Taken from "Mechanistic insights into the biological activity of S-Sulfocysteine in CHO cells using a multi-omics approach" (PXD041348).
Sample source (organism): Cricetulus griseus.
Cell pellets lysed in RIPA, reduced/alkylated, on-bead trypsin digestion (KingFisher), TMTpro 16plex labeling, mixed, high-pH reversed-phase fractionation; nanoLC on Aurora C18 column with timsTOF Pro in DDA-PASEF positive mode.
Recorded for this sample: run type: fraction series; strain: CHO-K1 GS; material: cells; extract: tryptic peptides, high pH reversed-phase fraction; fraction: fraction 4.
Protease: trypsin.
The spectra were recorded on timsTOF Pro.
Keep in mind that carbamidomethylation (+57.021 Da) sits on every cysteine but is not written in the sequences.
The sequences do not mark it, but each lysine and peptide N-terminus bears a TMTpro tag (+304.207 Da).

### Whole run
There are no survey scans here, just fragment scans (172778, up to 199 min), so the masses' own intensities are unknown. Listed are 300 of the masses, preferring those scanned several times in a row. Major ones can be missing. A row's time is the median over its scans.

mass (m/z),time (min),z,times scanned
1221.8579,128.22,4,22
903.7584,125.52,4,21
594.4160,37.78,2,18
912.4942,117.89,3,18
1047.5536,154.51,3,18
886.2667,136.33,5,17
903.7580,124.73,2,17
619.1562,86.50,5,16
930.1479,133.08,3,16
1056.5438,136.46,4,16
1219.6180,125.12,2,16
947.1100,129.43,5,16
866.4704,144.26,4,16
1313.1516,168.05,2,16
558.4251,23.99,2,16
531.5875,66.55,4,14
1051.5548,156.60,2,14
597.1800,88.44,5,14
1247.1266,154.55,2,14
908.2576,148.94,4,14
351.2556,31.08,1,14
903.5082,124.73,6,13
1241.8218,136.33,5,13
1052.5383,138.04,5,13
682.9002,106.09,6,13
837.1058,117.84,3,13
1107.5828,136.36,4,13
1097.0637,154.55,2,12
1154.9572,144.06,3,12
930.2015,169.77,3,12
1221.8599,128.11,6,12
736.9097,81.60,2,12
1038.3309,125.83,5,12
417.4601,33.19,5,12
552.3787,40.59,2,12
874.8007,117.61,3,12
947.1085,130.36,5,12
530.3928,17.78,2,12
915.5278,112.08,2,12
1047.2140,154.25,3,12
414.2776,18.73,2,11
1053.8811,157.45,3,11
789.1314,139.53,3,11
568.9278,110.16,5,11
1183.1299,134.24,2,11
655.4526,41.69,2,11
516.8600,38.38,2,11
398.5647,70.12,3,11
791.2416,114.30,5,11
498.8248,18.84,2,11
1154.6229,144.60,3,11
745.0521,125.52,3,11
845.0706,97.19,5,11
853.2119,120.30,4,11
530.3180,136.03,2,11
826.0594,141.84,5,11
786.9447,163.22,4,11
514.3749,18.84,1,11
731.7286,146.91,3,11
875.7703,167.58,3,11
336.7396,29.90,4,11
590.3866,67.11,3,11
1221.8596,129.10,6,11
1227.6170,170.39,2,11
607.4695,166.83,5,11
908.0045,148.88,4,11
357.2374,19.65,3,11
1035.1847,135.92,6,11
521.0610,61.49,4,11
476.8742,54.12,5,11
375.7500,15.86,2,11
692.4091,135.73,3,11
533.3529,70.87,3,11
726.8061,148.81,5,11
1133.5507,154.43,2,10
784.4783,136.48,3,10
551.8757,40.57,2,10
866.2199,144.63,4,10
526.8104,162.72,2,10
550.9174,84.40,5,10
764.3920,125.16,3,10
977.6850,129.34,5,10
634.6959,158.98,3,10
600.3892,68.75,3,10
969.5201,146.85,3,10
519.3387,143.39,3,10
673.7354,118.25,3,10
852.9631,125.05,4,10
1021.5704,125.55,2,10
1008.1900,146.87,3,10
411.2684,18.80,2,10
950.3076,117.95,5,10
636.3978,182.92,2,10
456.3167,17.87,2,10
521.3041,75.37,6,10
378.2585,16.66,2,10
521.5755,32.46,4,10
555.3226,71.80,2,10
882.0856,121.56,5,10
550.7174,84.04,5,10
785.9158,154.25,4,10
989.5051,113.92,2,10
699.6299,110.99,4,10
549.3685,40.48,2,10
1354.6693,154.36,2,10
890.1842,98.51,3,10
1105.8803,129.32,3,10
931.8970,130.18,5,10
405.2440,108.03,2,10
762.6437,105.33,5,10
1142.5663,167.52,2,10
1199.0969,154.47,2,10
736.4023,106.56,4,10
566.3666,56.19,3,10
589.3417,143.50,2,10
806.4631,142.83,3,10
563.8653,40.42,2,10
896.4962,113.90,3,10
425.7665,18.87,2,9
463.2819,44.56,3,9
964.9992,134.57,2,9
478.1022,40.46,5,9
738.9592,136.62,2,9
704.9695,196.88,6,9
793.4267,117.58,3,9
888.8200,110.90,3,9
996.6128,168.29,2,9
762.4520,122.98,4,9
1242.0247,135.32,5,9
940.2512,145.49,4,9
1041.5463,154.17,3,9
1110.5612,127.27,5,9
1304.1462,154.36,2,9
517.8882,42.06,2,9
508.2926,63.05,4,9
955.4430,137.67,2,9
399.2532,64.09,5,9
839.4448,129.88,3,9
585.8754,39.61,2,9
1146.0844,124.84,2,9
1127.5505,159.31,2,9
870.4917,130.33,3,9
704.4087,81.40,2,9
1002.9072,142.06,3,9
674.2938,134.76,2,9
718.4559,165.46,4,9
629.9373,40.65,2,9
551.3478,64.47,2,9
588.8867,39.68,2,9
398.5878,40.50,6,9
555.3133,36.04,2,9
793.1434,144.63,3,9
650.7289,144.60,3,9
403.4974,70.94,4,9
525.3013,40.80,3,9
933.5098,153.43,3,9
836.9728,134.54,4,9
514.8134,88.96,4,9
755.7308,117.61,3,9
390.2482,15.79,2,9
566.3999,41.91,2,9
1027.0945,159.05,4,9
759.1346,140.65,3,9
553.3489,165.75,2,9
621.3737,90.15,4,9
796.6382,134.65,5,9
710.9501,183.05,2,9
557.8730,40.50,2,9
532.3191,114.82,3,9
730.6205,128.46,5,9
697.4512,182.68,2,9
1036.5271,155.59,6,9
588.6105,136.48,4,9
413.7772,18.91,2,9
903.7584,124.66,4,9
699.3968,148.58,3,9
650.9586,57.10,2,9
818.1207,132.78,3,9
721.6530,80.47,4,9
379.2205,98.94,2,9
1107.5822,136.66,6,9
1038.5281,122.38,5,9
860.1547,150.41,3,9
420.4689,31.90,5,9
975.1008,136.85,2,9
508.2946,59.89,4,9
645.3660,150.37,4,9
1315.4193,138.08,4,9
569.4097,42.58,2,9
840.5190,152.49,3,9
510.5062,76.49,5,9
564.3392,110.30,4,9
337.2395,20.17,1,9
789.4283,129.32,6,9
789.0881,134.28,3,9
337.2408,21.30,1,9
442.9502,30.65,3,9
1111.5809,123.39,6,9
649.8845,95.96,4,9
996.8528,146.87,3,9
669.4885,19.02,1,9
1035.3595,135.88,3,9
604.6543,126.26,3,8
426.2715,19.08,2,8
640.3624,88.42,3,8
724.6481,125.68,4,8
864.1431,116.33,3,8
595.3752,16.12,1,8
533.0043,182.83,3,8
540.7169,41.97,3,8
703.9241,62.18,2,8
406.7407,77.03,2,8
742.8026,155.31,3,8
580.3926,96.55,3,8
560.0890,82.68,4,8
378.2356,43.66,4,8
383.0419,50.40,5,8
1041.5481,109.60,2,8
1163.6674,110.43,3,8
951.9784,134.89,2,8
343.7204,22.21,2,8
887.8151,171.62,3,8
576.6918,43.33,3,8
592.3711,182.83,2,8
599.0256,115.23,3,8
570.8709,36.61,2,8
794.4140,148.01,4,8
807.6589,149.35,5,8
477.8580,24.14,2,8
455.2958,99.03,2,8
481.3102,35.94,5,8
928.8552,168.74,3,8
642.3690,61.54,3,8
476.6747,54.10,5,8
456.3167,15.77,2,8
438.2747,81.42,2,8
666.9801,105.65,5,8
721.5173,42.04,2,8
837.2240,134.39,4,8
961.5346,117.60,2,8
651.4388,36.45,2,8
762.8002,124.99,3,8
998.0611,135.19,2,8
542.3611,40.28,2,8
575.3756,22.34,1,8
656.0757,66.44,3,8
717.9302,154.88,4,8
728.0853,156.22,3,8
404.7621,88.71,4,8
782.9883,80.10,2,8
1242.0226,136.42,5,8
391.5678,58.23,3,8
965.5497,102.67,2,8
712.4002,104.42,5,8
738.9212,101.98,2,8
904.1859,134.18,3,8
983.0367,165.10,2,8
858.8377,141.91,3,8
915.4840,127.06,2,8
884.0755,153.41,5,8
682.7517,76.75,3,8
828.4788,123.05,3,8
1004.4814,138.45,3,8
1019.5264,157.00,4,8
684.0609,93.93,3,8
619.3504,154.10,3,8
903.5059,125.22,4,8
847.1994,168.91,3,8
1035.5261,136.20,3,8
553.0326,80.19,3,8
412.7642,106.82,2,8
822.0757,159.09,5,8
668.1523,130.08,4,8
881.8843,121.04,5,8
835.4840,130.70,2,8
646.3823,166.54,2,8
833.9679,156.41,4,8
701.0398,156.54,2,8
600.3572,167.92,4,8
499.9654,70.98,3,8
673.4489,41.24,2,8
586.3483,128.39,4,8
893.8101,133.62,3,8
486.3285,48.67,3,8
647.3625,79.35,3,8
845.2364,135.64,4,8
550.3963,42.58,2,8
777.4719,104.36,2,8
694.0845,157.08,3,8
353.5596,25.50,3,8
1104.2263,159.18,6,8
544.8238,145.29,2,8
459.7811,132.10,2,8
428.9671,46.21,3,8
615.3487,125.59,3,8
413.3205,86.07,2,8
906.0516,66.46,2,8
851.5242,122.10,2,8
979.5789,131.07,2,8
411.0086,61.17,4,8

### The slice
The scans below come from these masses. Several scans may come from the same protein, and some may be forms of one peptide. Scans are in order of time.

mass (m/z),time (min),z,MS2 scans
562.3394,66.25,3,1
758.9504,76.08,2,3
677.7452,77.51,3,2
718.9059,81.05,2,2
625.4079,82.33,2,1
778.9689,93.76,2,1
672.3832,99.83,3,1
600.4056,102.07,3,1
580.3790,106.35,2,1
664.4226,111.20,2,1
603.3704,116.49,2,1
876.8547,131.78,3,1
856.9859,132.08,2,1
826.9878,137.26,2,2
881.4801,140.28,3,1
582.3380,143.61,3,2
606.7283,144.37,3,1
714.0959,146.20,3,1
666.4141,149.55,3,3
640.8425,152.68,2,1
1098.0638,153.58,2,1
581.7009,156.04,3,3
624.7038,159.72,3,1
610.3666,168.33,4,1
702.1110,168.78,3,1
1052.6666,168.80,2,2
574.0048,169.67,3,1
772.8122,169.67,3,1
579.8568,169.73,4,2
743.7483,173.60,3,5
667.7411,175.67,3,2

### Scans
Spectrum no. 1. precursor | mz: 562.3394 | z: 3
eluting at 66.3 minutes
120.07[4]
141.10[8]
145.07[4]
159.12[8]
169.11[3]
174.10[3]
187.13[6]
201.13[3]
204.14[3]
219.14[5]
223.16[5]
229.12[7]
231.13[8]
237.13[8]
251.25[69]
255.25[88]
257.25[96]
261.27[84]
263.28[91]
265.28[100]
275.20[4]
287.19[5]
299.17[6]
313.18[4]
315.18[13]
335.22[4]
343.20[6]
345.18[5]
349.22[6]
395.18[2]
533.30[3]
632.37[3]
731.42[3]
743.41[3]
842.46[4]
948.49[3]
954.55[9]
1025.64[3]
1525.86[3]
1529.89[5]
Peak assignments:
m/z 533.30: y5
m/z 632.37: y6 +V
m/z 948.49: y9 +GCV
Top candidate: KGCVVTISGR
Confidence: 0.90
Alternatives: none in contention
Source protein: Cytosolic acyl coenzyme A thioester hydrolase (Acot7, A0A8C2LKR1)

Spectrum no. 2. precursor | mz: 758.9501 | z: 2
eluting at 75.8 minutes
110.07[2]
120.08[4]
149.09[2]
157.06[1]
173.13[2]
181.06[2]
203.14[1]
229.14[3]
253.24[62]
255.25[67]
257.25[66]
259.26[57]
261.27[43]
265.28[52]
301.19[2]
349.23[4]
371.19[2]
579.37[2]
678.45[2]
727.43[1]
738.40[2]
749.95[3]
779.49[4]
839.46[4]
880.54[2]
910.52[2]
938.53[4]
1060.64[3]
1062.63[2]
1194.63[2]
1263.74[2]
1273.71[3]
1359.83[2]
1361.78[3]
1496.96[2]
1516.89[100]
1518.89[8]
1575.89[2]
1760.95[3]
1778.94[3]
Peak assignments:
m/z 579.37: y2 +QK
m/z 678.45: y3 +V
m/z 779.49: y4 +T
m/z 880.54: y5 +T
m/z 738.40: b4
m/z 839.46: b5 +T
m/z 938.53: b6 +V
m/z 749.95: precursor-H2O^2+
m/z 1516.89: precursor
m/z 120.08: imm. F
Top candidate: GQFTTVQK
Confidence: 0.90
Alternatives: none in contention
Source protein: Mitochondrial ribonuclease P catalytic subunit (Prorp, A0A9J7G3S6)

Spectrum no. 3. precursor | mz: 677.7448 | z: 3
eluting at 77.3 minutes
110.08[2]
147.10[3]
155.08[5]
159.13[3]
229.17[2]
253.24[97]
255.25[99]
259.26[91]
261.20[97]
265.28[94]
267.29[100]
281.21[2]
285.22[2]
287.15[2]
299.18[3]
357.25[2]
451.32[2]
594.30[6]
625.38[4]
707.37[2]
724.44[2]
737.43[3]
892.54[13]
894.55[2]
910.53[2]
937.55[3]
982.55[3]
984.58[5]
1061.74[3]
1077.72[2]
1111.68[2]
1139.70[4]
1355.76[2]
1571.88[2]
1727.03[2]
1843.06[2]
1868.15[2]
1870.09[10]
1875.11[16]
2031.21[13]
Peak assignments:
m/z 451.32: y1 +K
m/z 625.38: y3 +SS
m/z 892.54: y6 +PGL
m/z 594.30: b3 +SSD
m/z 1139.70: b5 +IK
Top candidate: SSDIKPGLSSK
Confidence: 0.90
Alternatives: none in contention
Source protein: Nuclear FMR1 interacting protein 2 (LOC100757378, A0A8C2MPD8)

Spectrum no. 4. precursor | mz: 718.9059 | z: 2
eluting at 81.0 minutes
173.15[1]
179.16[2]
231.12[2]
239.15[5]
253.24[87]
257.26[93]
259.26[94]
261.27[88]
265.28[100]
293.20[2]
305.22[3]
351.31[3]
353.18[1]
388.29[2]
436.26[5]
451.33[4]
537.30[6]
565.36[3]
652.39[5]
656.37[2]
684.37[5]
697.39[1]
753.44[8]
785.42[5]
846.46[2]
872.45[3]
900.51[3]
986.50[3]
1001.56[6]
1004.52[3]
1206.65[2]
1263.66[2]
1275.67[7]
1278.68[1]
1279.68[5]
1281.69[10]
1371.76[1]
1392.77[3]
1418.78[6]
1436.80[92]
Peak assignments:
m/z 451.33: y1 +K
m/z 565.36: y2 +N
m/z 652.39: y3 +S
m/z 753.44: y4 +T
m/z 900.51: y5 +F
m/z 1001.56: y6 +T
m/z 436.26: b1 +M
m/z 537.30: b2 +T
m/z 684.37: b3 +F
m/z 785.42: b4 +T
m/z 872.45: b5 +S
m/z 986.50: b6 +N
m/z 656.37: a3
m/z 1436.80: precursor
m/z 305.22: tag ion
Top candidate: MTFTSNK
Confidence: 0.90
Alternatives: none in contention
Source protein: Cytosolic acyl coenzyme A thioester hydrolase (Acot7, A0A8C2LKR1)

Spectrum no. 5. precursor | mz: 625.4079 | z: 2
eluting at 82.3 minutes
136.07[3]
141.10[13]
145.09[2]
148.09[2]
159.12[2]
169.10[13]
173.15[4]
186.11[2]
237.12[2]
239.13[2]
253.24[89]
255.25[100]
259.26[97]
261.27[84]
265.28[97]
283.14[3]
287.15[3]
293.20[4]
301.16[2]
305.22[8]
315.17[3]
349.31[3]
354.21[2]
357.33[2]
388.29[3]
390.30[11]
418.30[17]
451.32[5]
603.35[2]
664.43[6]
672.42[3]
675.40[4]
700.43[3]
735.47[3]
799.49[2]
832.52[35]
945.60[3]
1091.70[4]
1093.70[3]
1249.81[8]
Peak assignments:
m/z 451.32: y1 +K
m/z 664.43: y4 +VGG
m/z 735.47: y5 +A
m/z 832.52: y6 +P
m/z 418.30: b1 +I
m/z 799.49: b6
m/z 390.30: a1
m/z 1249.81: precursor
Top candidate: IPAVGGK
Confidence: 0.85
Alternatives: IPGAVGK (0.05)
Source protein: AT-rich interactive domain-containing protein 2 (Arid2, A0A9J7GVG3)

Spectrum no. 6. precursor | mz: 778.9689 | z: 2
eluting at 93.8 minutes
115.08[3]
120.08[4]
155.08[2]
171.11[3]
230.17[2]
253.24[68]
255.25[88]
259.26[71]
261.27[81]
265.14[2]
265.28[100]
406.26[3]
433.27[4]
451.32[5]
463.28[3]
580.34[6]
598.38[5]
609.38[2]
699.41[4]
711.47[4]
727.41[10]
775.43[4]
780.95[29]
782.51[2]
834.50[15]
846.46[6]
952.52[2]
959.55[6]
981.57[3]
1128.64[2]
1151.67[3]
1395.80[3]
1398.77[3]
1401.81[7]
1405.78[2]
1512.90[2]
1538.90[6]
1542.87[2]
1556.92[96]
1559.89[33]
Peak assignments:
m/z 451.32: y1 +K
m/z 598.38: y2 +F
m/z 711.47: y3 +I
m/z 782.51: y4 +A
m/z 1151.67: y8
m/z 406.26: b1 +T
m/z 463.28: b2 +G
m/z 775.43: b5 +PTN
m/z 846.46: b6 +A
m/z 959.55: b7 +I
m/z 1556.92: precursor
m/z 120.08: imm. F
Top candidate: TGPTNAIFK
Confidence: 0.90
Alternatives: none in contention
Source protein: Poly(rC)-binding protein 1 (Pcbp1, G3HXL1)

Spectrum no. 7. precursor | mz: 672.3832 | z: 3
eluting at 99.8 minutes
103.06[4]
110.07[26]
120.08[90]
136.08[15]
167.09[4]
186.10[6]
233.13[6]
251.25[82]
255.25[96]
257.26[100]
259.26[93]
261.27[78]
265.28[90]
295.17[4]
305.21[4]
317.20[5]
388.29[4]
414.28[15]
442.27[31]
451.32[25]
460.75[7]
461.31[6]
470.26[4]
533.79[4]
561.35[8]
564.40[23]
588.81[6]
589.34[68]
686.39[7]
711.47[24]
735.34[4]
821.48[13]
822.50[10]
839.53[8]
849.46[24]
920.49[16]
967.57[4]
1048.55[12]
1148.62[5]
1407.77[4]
Peak assignments:
m/z 451.32: y1 +K
m/z 564.40: y2 +L
m/z 711.47: y3 +F
m/z 839.53: y4 +Q
m/z 442.27: b1 +H
m/z 589.34: b2 +F
m/z 295.17: b2^2+
m/z 686.39: b3 +P
m/z 849.46: b4 +Y
m/z 920.49: b5 +A
m/z 460.75: b5^2+
m/z 1048.55: b6 +Q
m/z 588.81: b7^2+ +Q
m/z 822.50: y4-NH3
m/z 414.28: a1
m/z 561.35: a2
m/z 110.07: imm. H
m/z 120.08: imm. F
m/z 136.08: imm. Y
m/z 305.21: tag ion
Top candidate: HFPYAQQQFLK
Confidence: 0.99
Alternatives: none in contention
Source protein: Nucleotide exchange factor SIL1 (Sil1, A0A9J7FE92)

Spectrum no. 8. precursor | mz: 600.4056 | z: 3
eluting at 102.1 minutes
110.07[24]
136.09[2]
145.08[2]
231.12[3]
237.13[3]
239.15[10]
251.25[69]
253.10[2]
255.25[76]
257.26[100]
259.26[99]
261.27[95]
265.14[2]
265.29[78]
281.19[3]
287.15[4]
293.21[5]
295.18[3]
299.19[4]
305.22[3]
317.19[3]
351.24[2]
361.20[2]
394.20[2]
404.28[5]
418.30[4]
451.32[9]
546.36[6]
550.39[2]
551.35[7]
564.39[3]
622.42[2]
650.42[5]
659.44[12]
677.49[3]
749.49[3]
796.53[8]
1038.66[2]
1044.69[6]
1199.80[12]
Peak assignments: no ion series assigned
Top candidate: unidentified

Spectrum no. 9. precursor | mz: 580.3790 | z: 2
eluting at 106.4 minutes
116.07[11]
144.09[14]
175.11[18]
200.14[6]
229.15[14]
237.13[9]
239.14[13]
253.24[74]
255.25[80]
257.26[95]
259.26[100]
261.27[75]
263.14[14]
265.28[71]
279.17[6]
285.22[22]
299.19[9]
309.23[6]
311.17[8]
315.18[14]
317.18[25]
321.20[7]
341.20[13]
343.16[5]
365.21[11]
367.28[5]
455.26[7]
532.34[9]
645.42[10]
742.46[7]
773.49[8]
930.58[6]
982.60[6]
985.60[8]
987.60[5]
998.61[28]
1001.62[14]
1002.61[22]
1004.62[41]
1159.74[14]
Peak assignments:
m/z 742.46: y7
m/z 532.34: b3 +LGG
m/z 645.42: b4 +L
m/z 773.49: b5 +Q
Top candidate: LGGLQVLR
Confidence: 0.75
Alternatives: something unlisted (0.25)
Source protein: Nucleotide exchange factor SIL1 (Sil1, A0A9J7FE92), if the peptide is right

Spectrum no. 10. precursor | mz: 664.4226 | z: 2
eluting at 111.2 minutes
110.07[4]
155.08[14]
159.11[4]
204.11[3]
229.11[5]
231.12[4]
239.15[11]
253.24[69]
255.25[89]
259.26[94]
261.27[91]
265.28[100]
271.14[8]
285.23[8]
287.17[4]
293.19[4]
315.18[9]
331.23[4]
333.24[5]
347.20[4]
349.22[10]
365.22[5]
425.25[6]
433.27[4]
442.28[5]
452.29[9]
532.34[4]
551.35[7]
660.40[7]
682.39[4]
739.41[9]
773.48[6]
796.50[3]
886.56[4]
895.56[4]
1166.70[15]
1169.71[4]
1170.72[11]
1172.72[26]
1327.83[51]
Peak assignments:
m/z 442.28: y4
m/z 796.50: y7 +QLL
m/z 895.56: y8 +V
m/z 433.27: b1 +Q
m/z 532.34: b2 +V
m/z 660.40: b3 +Q
m/z 773.48: b4 +L
m/z 886.56: b5 +L
m/z 425.25: y4-NH3
m/z 1327.83: precursor
Top candidate: QVQLLPGLR
Confidence: 0.90
Alternatives: none in contention
Source protein: Nucleotide exchange factor SIL1 (Sil1, A0A9J7FE92)

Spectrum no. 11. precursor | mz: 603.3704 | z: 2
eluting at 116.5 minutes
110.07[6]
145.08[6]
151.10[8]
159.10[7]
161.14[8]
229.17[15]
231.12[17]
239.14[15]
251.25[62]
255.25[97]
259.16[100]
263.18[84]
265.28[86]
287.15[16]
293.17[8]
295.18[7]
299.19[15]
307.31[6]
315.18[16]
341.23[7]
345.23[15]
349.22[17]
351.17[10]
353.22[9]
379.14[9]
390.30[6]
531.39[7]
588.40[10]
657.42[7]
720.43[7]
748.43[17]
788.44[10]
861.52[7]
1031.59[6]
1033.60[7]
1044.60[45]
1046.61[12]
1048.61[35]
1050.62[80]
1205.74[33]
Peak assignments:
m/z 788.44: y7
m/z 531.39: b2 +LI
m/z 588.40: b3 +G
m/z 748.43: b4 +C
m/z 861.52: b5 +I
m/z 390.30: a1
m/z 720.43: a4
m/z 1205.74: precursor
Top candidate: LIGCIIGR
Confidence: 0.80
Alternatives: something unlisted (0.20)
Source protein: Poly(rC)-binding protein 1 (Pcbp1, G3HXL1), if the peptide is right

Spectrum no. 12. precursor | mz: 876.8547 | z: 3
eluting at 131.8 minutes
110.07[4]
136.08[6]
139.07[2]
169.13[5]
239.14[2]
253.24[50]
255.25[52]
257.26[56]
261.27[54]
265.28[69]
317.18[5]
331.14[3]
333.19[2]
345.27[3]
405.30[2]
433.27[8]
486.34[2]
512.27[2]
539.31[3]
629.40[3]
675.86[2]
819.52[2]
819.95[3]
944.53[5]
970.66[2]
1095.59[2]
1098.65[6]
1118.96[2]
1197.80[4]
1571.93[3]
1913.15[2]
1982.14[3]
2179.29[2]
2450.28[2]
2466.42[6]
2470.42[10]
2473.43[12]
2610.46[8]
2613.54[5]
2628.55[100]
Peak assignments:
m/z 970.66: y3 +SKK
m/z 1197.80: y5 +NI
m/z 1571.93: y8 +SWT
m/z 1913.15: y11 +LDL
m/z 1098.65: y14^2+ +PVS
m/z 433.27: b1 +Q
m/z 629.40: b3 +PV
m/z 944.53: b6 +SLD
m/z 1982.14: y12-H2O
m/z 2179.29: y14-NH3
m/z 2628.55: precursor
Top candidate: QPVSLDLSWTNISKK
Confidence: 0.90
Alternatives: none in contention
Source protein: [histone H3]-dimethyl-L-lysine(36) demethylase (Kdm2a, A0A8C2QNV8)

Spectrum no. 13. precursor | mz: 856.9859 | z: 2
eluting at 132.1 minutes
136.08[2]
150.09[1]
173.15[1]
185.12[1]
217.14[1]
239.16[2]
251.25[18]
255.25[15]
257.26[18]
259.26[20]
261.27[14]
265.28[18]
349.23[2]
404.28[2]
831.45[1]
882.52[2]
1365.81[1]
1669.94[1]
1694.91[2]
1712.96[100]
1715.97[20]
Peak assignments:
m/z 831.45: y7
m/z 404.28: b1 +V
m/z 882.52: b5
m/z 1712.96: precursor
m/z 136.08: imm. Y
Top candidate: VYTLTPFLANNR
Confidence: 0.60
Alternatives: something unlisted (0.40)
Source protein: Beta-arrestin-1 (Arrb1, A0A9J7JK29), if the peptide is right

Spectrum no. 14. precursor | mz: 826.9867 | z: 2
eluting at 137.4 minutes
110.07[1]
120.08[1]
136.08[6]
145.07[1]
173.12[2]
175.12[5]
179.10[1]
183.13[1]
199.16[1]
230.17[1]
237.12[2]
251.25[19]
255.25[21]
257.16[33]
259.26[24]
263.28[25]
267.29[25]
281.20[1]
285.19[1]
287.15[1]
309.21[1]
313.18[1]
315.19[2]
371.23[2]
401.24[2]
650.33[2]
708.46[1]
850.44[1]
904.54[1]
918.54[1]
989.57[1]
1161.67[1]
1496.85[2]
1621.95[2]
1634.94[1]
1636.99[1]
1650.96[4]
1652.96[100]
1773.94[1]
Peak assignments:
m/z 175.12: y1 +R
m/z 904.54: b6
m/z 1652.96: precursor
m/z 136.08: imm. Y
Top candidate: SISLAQYLINAR
Confidence: 0.60
Alternatives: something unlisted (0.40)
Source protein: Poly(rC)-binding protein 1 (Pcbp1, G3HXL1), if the peptide is right

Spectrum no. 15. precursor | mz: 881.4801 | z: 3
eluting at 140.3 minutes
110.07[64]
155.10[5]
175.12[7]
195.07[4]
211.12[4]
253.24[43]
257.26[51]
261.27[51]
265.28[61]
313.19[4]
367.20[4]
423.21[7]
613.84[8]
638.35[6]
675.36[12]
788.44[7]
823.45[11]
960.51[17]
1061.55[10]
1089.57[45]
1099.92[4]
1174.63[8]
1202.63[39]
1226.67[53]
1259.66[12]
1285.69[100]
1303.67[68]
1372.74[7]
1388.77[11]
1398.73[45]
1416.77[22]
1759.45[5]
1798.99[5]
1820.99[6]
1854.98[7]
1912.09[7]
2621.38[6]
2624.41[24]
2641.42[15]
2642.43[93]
Peak assignments:
m/z 175.12: y1 +R
m/z 675.36: y6
m/z 788.44: y7 +I
m/z 1226.67: y11
m/z 613.84: y11^2+
m/z 823.45: b5
m/z 960.51: b6 +H
m/z 1089.57: b7 +E
m/z 1202.63: b8 +L
m/z 1303.67: b9 +T
m/z 1416.77: b10 +I
m/z 1854.98: b14
m/z 1285.69: b9-H2O
m/z 1398.73: b10-H2O
m/z 1061.55: a7
m/z 1174.63: a8
m/z 1388.77: a10
m/z 2642.43: precursor
m/z 110.07: imm. H
Top candidate: STQTTHELTIPNNLIGCIIGR
Confidence: 0.90
Alternatives: none in contention
Source protein: Poly(rC)-binding protein 1 (Pcbp1, G3HXL1)

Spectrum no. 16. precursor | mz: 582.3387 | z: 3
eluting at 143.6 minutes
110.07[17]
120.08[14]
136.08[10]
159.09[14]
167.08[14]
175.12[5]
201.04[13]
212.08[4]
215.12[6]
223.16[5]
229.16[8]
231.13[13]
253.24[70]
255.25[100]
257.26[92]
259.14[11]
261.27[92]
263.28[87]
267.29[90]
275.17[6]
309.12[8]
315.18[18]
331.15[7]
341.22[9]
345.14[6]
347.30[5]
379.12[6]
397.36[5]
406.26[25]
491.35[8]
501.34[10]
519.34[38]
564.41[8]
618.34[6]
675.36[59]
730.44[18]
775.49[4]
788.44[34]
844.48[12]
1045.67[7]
Against scan 15, this peptide measures about 897.42 Da lighter. Shared peaks include that scan's y6 and y7. Moved by the same mass: scan 15's b10 to 519.34 (b2 here).
Peak assignments:
m/z 618.34: y5
m/z 675.36: y6 +G
m/z 788.44: y7 +I
m/z 406.26: b1 +T
m/z 519.34: b2 +I
m/z 730.44: b4 +PN
m/z 844.48: b5 +N
m/z 491.35: a2
Top candidate: TIPNNLIGCIIGR
Confidence: 0.99
Alternatives: none in contention
Source protein: Poly(rC)-binding protein 1 (Pcbp1, G3HXL1)

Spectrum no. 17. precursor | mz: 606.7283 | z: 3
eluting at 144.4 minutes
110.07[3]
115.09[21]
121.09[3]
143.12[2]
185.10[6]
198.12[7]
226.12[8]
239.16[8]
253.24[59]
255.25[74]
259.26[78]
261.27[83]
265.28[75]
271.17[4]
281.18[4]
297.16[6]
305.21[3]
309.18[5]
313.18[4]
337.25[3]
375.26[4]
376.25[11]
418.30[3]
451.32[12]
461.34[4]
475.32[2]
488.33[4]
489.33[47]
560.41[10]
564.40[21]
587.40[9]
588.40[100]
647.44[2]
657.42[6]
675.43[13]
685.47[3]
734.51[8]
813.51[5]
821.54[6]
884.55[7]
Peak assignments:
m/z 451.32: y1 +K
m/z 564.40: y2 +I
m/z 734.51: y4 +GI
m/z 821.54: y5 +S
m/z 376.25: b1 +A
m/z 489.33: b2 +I
m/z 588.40: b3 +V
m/z 813.51: b5 +PQ
m/z 884.55: b6 +A
m/z 461.34: a2
m/z 560.41: a3
m/z 297.16: internal-PQA
m/z 313.18: internal-QAL
m/z 305.21: tag ion
Top candidate: AIVPQALSGIIK
Confidence: 0.99
Alternatives: none in contention
Source protein: [histone H3]-dimethyl-L-lysine(36) demethylase (Kdm2a, A0A8C2QNV8)

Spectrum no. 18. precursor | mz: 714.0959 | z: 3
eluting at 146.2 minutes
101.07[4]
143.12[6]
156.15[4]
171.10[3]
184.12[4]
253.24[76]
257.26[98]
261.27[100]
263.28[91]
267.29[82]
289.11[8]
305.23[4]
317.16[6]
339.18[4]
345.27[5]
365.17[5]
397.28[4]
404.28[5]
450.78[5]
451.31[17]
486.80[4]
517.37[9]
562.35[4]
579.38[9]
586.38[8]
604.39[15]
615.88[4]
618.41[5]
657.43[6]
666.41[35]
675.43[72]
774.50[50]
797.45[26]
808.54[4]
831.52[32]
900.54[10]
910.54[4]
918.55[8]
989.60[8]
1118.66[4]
Peak assignments:
m/z 451.31: y1 +K
m/z 579.38: y2 +Q
m/z 666.41: y3 +S
m/z 797.45: y4 +M
m/z 910.54: y5 +L
m/z 404.28: b1 +V
m/z 517.37: b2 +L
m/z 604.39: b3 +S
m/z 675.43: b4 +A
m/z 774.50: b5 +V
m/z 831.52: b6 +G
m/z 918.55: b7 +S
m/z 989.60: b8 +A
m/z 562.35: y2-NH3
m/z 586.38: b3-H2O
m/z 657.43: b4-H2O
m/z 900.54: b7-H2O
Top candidate: VLSAVGSAQLLMSQK
Confidence: 0.99
Alternatives: none in contention
Source protein: DLG associated protein 4 (Dlgap4, A0A3L7HDN6)

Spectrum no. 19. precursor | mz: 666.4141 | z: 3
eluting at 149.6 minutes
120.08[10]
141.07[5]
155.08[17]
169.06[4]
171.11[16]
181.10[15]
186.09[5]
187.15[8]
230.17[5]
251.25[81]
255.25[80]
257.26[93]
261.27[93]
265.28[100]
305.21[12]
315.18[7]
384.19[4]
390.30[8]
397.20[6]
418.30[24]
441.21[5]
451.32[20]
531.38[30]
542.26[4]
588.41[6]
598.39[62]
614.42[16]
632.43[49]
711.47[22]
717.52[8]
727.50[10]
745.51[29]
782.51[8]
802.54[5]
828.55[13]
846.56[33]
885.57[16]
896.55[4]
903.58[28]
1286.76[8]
Relative to scan 6, this peptide measures about 440.30 Da heavier. Shared peaks include scan 6's y1, y2, y3 and y4. Moved by the same mass: that scan's b1 to 846.56 (b5 here), b2 to 903.58 (b6 here), b6 to 1286.76 (b10 here).
Peak assignments:
m/z 451.32: y1 +K
m/z 598.39: y2 +F
m/z 711.47: y3 +I
m/z 782.51: y4 +A
m/z 896.55: y5 +N
m/z 418.30: b1 +I
m/z 531.38: b2 +I
m/z 632.43: b3 +T
m/z 745.51: b4 +L
m/z 846.56: b5 +T
m/z 903.58: b6 +G
m/z 1286.76: b10
m/z 614.42: b3-H2O
m/z 727.50: b4-H2O
m/z 828.55: b5-H2O
m/z 885.57: b6-H2O
m/z 390.30: a1
m/z 717.52: a4
m/z 155.08: internal-GP
m/z 186.09: internal-NA
m/z 384.19: internal-PTNA
m/z 120.08: imm. F
m/z 305.21: tag ion
Top candidate: IITLTGPTNAIFK
Confidence: 0.99
Alternatives: none in contention
Source protein: Poly(rC)-binding protein 1 (Pcbp1, G3HXL1)

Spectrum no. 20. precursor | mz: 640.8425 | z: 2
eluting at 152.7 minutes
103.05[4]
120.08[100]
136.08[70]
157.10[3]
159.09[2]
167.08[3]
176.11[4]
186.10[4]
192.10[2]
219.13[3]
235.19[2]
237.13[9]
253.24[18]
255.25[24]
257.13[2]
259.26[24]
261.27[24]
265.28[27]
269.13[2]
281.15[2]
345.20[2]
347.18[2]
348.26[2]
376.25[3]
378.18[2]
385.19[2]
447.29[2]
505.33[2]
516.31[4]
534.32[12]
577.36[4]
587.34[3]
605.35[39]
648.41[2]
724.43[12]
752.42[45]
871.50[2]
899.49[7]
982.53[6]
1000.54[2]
Peak assignments:
m/z 281.15: y2 +YV
m/z 376.25: b1 +A
m/z 447.29: b2 +A
m/z 534.32: b3 +S
m/z 605.35: b4 +A
m/z 752.42: b5 +F
m/z 899.49: b6 +F
m/z 1000.54: b7 +T
m/z 516.31: b3-H2O
m/z 587.34: b4-H2O
m/z 982.53: b7-H2O
m/z 348.26: a1
m/z 577.36: a4
m/z 724.43: a5
m/z 871.50: a6
m/z 120.08: imm. F
m/z 136.08: imm. Y
Top candidate: AASAFFTYV
Confidence: 0.99
Alternatives: none in contention
Source protein: Cytosolic acyl coenzyme A thioester hydrolase (Acot7, A0A8C2LKR1)

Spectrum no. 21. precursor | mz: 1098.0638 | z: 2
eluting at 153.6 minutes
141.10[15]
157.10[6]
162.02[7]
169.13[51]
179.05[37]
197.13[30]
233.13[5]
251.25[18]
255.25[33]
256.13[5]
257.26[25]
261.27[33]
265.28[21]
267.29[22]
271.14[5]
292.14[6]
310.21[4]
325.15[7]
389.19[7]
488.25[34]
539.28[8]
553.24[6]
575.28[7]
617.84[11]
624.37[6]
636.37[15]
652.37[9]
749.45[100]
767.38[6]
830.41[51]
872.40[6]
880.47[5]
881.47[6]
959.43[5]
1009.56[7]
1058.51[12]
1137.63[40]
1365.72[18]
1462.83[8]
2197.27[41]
Peak assignments:
m/z 179.05: y1 +C
m/z 292.14: y2 +I
m/z 488.25: y4 +PV
m/z 575.28: y5 +S
m/z 830.41: y8 +PAS
m/z 1058.51: y10 +PM
m/z 636.37: b3 +VMT
m/z 749.45: b4 +I
m/z 1009.56: b6 +PY
m/z 1137.63: b7 +Q
m/z 1365.72: b9 +PM
m/z 197.13: internal-PV
m/z 256.13: internal-PAS
Top candidate: VMTIPYQPMPASSPVIC
Confidence: 0.99
Alternatives: none in contention
Source protein: Poly(rC)-binding protein 1 (Pcbp1, G3HXL1)

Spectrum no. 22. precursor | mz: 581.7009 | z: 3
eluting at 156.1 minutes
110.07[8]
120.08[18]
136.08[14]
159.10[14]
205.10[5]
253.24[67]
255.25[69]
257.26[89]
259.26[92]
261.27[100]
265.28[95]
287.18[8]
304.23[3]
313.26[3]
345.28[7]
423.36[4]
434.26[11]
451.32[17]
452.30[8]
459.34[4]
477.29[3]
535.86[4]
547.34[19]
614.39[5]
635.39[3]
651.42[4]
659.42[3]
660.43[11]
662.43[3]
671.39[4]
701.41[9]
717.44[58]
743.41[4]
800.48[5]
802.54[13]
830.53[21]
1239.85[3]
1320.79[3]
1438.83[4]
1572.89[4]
Peak assignments:
m/z 451.32: y1 +K
m/z 614.39: y2 +Y
m/z 701.41: y3 +S
m/z 800.48: y4 +V
m/z 434.26: b1 +E
m/z 547.34: b2 +I
m/z 660.43: b3 +L
m/z 717.44: b4 +G
m/z 830.53: b5 +I
m/z 802.54: a5
m/z 136.08: imm. Y
Top candidate: EILGIIVSYK
Confidence: 0.99
Alternatives: none in contention
Source protein: Beta-arrestin-1 (Arrb1, A0A9J7JK29)

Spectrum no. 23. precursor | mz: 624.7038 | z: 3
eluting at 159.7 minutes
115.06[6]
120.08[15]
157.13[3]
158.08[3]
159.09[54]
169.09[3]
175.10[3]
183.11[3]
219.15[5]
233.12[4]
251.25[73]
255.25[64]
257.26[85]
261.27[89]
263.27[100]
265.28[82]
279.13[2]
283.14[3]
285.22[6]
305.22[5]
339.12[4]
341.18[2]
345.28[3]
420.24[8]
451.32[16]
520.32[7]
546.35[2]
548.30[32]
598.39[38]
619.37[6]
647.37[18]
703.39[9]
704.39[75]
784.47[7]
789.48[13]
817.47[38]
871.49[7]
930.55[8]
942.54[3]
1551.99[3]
Peak assignments:
m/z 451.32: y1 +K
m/z 598.39: y2 +F
m/z 784.47: y3 +W
m/z 871.49: y4 +S
m/z 942.54: y5 +A
m/z 420.24: b1 +D
m/z 548.30: b2 +Q
m/z 647.37: b3 +V
m/z 704.39: b4 +G
m/z 817.47: b5 +I
m/z 930.55: b6 +L
m/z 520.32: a2
m/z 619.37: a3
m/z 789.48: a5
m/z 120.08: imm. F
m/z 159.09: imm. W
m/z 305.22: tag ion
Top candidate: DQVGILASWFK
Confidence: 0.99
Alternatives: none in contention
Source protein: Protein Smaug-like 2 (I79_010773, G3HJD1)

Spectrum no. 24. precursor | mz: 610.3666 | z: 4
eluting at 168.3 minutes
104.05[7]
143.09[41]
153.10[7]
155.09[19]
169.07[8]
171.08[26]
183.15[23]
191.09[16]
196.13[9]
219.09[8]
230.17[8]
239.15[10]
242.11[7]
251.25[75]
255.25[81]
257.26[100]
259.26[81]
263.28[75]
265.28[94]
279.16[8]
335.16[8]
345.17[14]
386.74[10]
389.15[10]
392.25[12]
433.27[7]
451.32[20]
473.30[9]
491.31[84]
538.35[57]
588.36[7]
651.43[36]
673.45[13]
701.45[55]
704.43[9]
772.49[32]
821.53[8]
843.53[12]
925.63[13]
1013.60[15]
Peak assignments:
m/z 451.32: y1 +K
m/z 538.35: y2 +S
m/z 651.43: y3 +I
m/z 704.43: y10^2+
m/z 392.25: b1 +S
m/z 491.31: b2 +V
m/z 588.36: b3 +P
m/z 701.45: b4 +L
m/z 772.49: b5 +A
m/z 843.53: b6 +A
m/z 473.30: b2-H2O
m/z 1013.60: b8-H2O
m/z 673.45: a4
m/z 104.05: imm. M
Top candidate: SVPLAATSMLITQGLISK
Confidence: 0.99
Alternatives: none in contention
Source protein: OCIA domain-containing protein 1 (Ociad1, G3IEB4)

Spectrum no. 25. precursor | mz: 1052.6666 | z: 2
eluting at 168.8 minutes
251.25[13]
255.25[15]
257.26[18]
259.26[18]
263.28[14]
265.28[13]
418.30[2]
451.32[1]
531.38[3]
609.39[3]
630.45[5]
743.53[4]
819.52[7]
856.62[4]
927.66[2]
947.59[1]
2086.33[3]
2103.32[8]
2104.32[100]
Peak assignments:
m/z 451.32: y1 +K
m/z 609.39: y3 +SA
m/z 819.52: y5 +PL
m/z 947.59: y6 +Q
m/z 418.30: b1 +L
m/z 531.38: b2 +L
m/z 630.45: b3 +V
m/z 743.53: b4 +L
m/z 856.62: b5 +L
m/z 927.66: b6 +A
m/z 2104.32: precursor
Top candidate: LLVLLATEQPLSAK
Confidence: 0.90
Alternatives: none in contention
Source protein: Nucleotide exchange factor SIL1 (Sil1, A0A9J7FE92)

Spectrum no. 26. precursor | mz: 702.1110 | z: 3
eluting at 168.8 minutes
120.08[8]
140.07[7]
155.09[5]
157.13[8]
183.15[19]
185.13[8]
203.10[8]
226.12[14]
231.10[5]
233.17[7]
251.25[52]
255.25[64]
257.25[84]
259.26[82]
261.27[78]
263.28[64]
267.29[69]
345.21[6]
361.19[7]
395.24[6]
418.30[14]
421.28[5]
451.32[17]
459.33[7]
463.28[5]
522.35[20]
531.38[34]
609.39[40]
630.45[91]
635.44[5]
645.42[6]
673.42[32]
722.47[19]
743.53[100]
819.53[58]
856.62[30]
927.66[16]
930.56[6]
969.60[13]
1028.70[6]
The same neutral mass as scan 25, in a different charge state and at about the same time. The peaks in common include scan 25's b2, b3, b4, b5, b6, y1, y3 and y5.
Peak assignments:
m/z 451.32: y1 +K
m/z 522.35: y2 +A
m/z 609.39: y3 +S
m/z 722.47: y4 +L
m/z 819.53: y5 +P
m/z 418.30: b1 +L
m/z 531.38: b2 +L
m/z 630.45: b3 +V
m/z 743.53: b4 +L
m/z 856.62: b5 +L
m/z 927.66: b6 +A
m/z 1028.70: b7 +T
m/z 930.56: y6-NH3
m/z 185.13: internal-LA
m/z 226.12: internal-QP
Top candidate: LLVLLATEQPLSAK
Confidence: 0.99
Alternatives: none in contention
Source protein: Nucleotide exchange factor SIL1 (Sil1, A0A9J7FE92)

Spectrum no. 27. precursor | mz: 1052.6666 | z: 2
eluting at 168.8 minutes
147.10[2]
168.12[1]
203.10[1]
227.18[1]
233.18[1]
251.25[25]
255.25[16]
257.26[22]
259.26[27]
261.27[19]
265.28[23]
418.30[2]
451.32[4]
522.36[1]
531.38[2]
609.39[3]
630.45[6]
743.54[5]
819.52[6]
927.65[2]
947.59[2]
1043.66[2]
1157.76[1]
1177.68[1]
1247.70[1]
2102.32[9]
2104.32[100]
Same precursor as scan 25 and at about the same time. Recurring here: scan 25's b2, b3, b4, b6, y1, y3, y5 and y6.
Peak assignments:
m/z 451.32: y1 +K
m/z 522.36: y2 +A
m/z 609.39: y3 +S
m/z 819.52: y5 +PL
m/z 947.59: y6 +Q
m/z 1177.68: y8 +TE
m/z 418.30: b1 +L
m/z 531.38: b2 +L
m/z 630.45: b3 +V
m/z 743.54: b4 +L
m/z 927.65: b6 +LA
m/z 1157.76: b8 +TE
m/z 1043.66: precursor-H2O^2+
m/z 2104.32: precursor
Top candidate: LLVLLATEQPLSAK
Confidence: 0.90
Alternatives: none in contention
Source protein: Nucleotide exchange factor SIL1 (Sil1, A0A9J7FE92)

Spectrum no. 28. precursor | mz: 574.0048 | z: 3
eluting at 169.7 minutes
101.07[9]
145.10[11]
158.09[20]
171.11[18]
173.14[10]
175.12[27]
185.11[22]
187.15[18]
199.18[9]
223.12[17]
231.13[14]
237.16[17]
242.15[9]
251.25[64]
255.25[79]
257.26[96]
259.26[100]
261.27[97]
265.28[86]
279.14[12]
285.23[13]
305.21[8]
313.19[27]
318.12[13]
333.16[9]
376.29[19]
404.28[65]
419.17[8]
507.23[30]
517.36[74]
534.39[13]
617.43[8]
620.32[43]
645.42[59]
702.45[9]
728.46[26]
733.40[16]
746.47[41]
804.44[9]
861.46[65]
Peak assignments:
m/z 175.12: y1 +R
m/z 507.23: y4 +ATC
m/z 620.32: y5 +L
m/z 733.40: y6 +L
m/z 804.44: y7 +A
m/z 861.46: y8 +G
m/z 404.28: b1 +V
m/z 517.36: b2 +L
m/z 645.42: b3 +Q
m/z 746.47: b4 +T
m/z 158.09: y1-NH3
m/z 318.12: y2-NH3
m/z 419.17: y3-NH3
m/z 728.46: b4-H2O
m/z 376.29: a1
m/z 617.43: a3
m/z 171.11: internal-LG
m/z 101.07: imm. Q
m/z 305.21: tag ion
Top candidate: VLQTLGALLATCR
Confidence: 0.99
Alternatives: none in contention
Source protein: Nucleotide exchange factor SIL1 (Sil1, A0A9J7FE92)

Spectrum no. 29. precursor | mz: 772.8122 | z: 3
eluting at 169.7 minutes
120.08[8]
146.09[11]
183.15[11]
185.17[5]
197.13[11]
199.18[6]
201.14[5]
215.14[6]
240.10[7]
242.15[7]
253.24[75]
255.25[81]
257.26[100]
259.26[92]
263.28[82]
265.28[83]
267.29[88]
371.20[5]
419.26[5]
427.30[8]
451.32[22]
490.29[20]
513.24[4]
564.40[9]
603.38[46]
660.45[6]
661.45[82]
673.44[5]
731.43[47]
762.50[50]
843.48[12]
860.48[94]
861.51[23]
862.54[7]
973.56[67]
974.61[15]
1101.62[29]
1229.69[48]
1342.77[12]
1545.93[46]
Peak assignments:
m/z 451.32: y1 +K
m/z 564.40: y2 +I
m/z 661.45: y3 +P
m/z 762.50: y4 +T
m/z 419.26: b1 +N
m/z 490.29: b2 +A
m/z 603.38: b3 +L
m/z 731.43: b4 +Q
m/z 860.48: b5 +E
m/z 973.56: b6 +L
m/z 1101.62: b7 +Q
m/z 1229.69: b8 +Q
m/z 1342.77: b9 +I
Top candidate: NALQELQQIIVTPIK
Confidence: 0.99
Alternatives: none in contention
Source protein: Protein Smaug-like 2 (I79_010773, G3HJD1)

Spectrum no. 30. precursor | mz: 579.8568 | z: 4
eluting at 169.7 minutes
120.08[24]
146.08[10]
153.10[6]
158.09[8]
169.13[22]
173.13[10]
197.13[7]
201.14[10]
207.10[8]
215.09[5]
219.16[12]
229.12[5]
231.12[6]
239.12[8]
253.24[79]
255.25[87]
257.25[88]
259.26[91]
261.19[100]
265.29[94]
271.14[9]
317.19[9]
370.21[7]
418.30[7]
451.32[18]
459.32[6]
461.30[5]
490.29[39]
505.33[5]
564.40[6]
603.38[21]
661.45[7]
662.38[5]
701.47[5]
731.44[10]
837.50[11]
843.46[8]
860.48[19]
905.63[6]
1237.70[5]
The same neutral mass as scan 29, in a different charge state and at about the same time. Recurring here: scan 29's b2, b3, b4, b5, y1, y2 and y3.
Peak assignments:
m/z 451.32: y1 +K
m/z 564.40: y2 +I
m/z 661.45: y3 +P
m/z 490.29: b2 +NA
m/z 603.38: b3 +L
m/z 731.44: b4 +Q
m/z 860.48: b5 +E
m/z 843.46: b5-NH3
Top candidate: NALQELQQIIVTPIK
Confidence: 0.90
Alternatives: none in contention
Source protein: Protein Smaug-like 2 (I79_010773, G3HJD1)

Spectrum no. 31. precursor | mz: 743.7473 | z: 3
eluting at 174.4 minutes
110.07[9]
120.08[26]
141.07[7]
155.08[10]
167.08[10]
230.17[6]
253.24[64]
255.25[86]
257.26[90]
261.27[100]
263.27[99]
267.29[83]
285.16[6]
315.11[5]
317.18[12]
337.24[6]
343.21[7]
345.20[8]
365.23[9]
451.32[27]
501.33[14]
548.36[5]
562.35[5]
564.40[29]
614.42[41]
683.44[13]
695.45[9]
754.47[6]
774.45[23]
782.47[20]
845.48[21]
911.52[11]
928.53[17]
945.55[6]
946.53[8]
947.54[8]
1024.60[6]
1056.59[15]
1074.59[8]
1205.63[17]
Peak assignments: no ion series assigned
Top candidate: unidentified

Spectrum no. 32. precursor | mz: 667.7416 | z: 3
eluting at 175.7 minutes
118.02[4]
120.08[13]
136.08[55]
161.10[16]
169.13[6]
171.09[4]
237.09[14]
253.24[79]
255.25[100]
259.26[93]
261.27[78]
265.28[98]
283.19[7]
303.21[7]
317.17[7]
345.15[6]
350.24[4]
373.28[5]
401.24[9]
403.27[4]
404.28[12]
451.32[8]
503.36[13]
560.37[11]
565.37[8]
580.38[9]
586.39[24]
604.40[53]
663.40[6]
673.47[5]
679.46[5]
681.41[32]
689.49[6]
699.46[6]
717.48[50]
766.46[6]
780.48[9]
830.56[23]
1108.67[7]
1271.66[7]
Peak assignments:
m/z 451.32: y1 +K
m/z 681.41: y3 +TE
m/z 780.48: y4 +V
m/z 404.28: b1 +V
m/z 503.36: b2 +V
m/z 604.40: b3 +T
m/z 717.48: b4 +L
m/z 830.56: b5 +L
m/z 1108.67: b7 +YD
m/z 663.40: y3-H2O
m/z 586.39: b3-H2O
m/z 699.46: b4-H2O
m/z 689.49: a4
m/z 136.08: imm. Y
Top candidate: VVTLLYDLVTEK
Confidence: 0.99
Alternatives: none in contention
Source protein: Nucleotide exchange factor SIL1 (Sil1, A0A9J7FE92)

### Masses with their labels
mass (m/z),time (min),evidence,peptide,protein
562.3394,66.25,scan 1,KGCVVTISGR,Acot7
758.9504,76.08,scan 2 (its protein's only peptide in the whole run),GQFTTVQK,Prorp (rests on one peptide)
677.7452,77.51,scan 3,SSDIKPGLSSK,Nuclear FMR1 interacting protein 2 (A0A8C2MPD8)
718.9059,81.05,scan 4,MTFTSNK,Acot7
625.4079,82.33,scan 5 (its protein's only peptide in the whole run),IPAVGGK,Arid2 (rests on one peptide)
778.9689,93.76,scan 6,TGPTNAIFK,Pcbp1
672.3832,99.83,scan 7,HFPYAQQQFLK,Sil1
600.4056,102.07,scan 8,no label,-
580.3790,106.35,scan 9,LGGLQVLR (uncertain),"Sil1, if the peptide is right"
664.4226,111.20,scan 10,QVQLLPGLR,Sil1
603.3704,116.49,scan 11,LIGCIIGR (uncertain),"Pcbp1, if the peptide is right"
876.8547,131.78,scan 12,QPVSLDLSWTNISKK,Kdm2a
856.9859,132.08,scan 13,VYTLTPFLANNR (uncertain),"Arrb1, if the peptide is right"
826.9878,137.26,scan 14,SISLAQYLINAR (uncertain),"Pcbp1, if the peptide is right"
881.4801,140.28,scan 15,STQTTHELTIPNNLIGCIIGR,Pcbp1
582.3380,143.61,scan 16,TIPNNLIGCIIGR,Pcbp1
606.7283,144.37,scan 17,AIVPQALSGIIK,Kdm2a
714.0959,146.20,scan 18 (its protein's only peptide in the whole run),VLSAVGSAQLLMSQK,Dlgap4 (rests on one peptide)
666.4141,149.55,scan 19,IITLTGPTNAIFK,Pcbp1
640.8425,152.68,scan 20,AASAFFTYV,Acot7
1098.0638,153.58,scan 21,VMTIPYQPMPASSPVIC,Pcbp1
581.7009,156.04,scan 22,EILGIIVSYK,Arrb1
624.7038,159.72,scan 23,DQVGILASWFK,Protein Smaug-like 2 (G3HJD1)
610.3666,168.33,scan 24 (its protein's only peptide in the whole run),SVPLAATSMLITQGLISK,Ociad1 (rests on one peptide)
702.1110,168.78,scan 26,LLVLLATEQPLSAK,Sil1
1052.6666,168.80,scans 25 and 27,LLVLLATEQPLSAK,Sil1
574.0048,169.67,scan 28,VLQTLGALLATCR,Sil1
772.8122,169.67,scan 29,NALQELQQIIVTPIK,Protein Smaug-like 2 (G3HJD1)
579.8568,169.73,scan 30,NALQELQQIIVTPIK,Protein Smaug-like 2 (G3HJD1)
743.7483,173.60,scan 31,no label,-
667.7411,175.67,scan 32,VVTLLYDLVTEK,Sil1

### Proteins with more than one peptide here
- Scans 1, 4 and 20: 3 peptides of Cytosolic acyl coenzyme A thioester hydrolase (Acot7, A0A8C2LKR1). These scans cover residues 286-302 and 325-333 of its 380 residues.
- Scans 6, 15, 16, 19 and 21: 5 peptides of Poly(rC)-binding protein 1 (Pcbp1, G3HXL1). These scans cover residues 58-70, 178-194 and 277-297 of its 356 residues. Scans 11 and 14 may belong here too.
- Scans 7, 10, 25, 26, 27, 28 and 32: 5 peptides of Nucleotide exchange factor SIL1 (Sil1, A0A9J7FE92). These scans cover residues 327-340, 353-363, 386-397, 420-428 and 451-463 of its 515 residues. Scan 9 may belong here too.
- Scans 12 and 17: 2 peptides of [histone H3]-dimethyl-L-lysine(36) demethylase (Kdm2a, A0A8C2QNV8). These scans cover residues 938-949 and 951-965 of its 1160 residues.
- Scans 23, 29 and 30: 2 peptides of Protein Smaug-like 2 (I79_010773, G3HJD1). These scans cover residues 5-15 and 408-422 of its 717 residues.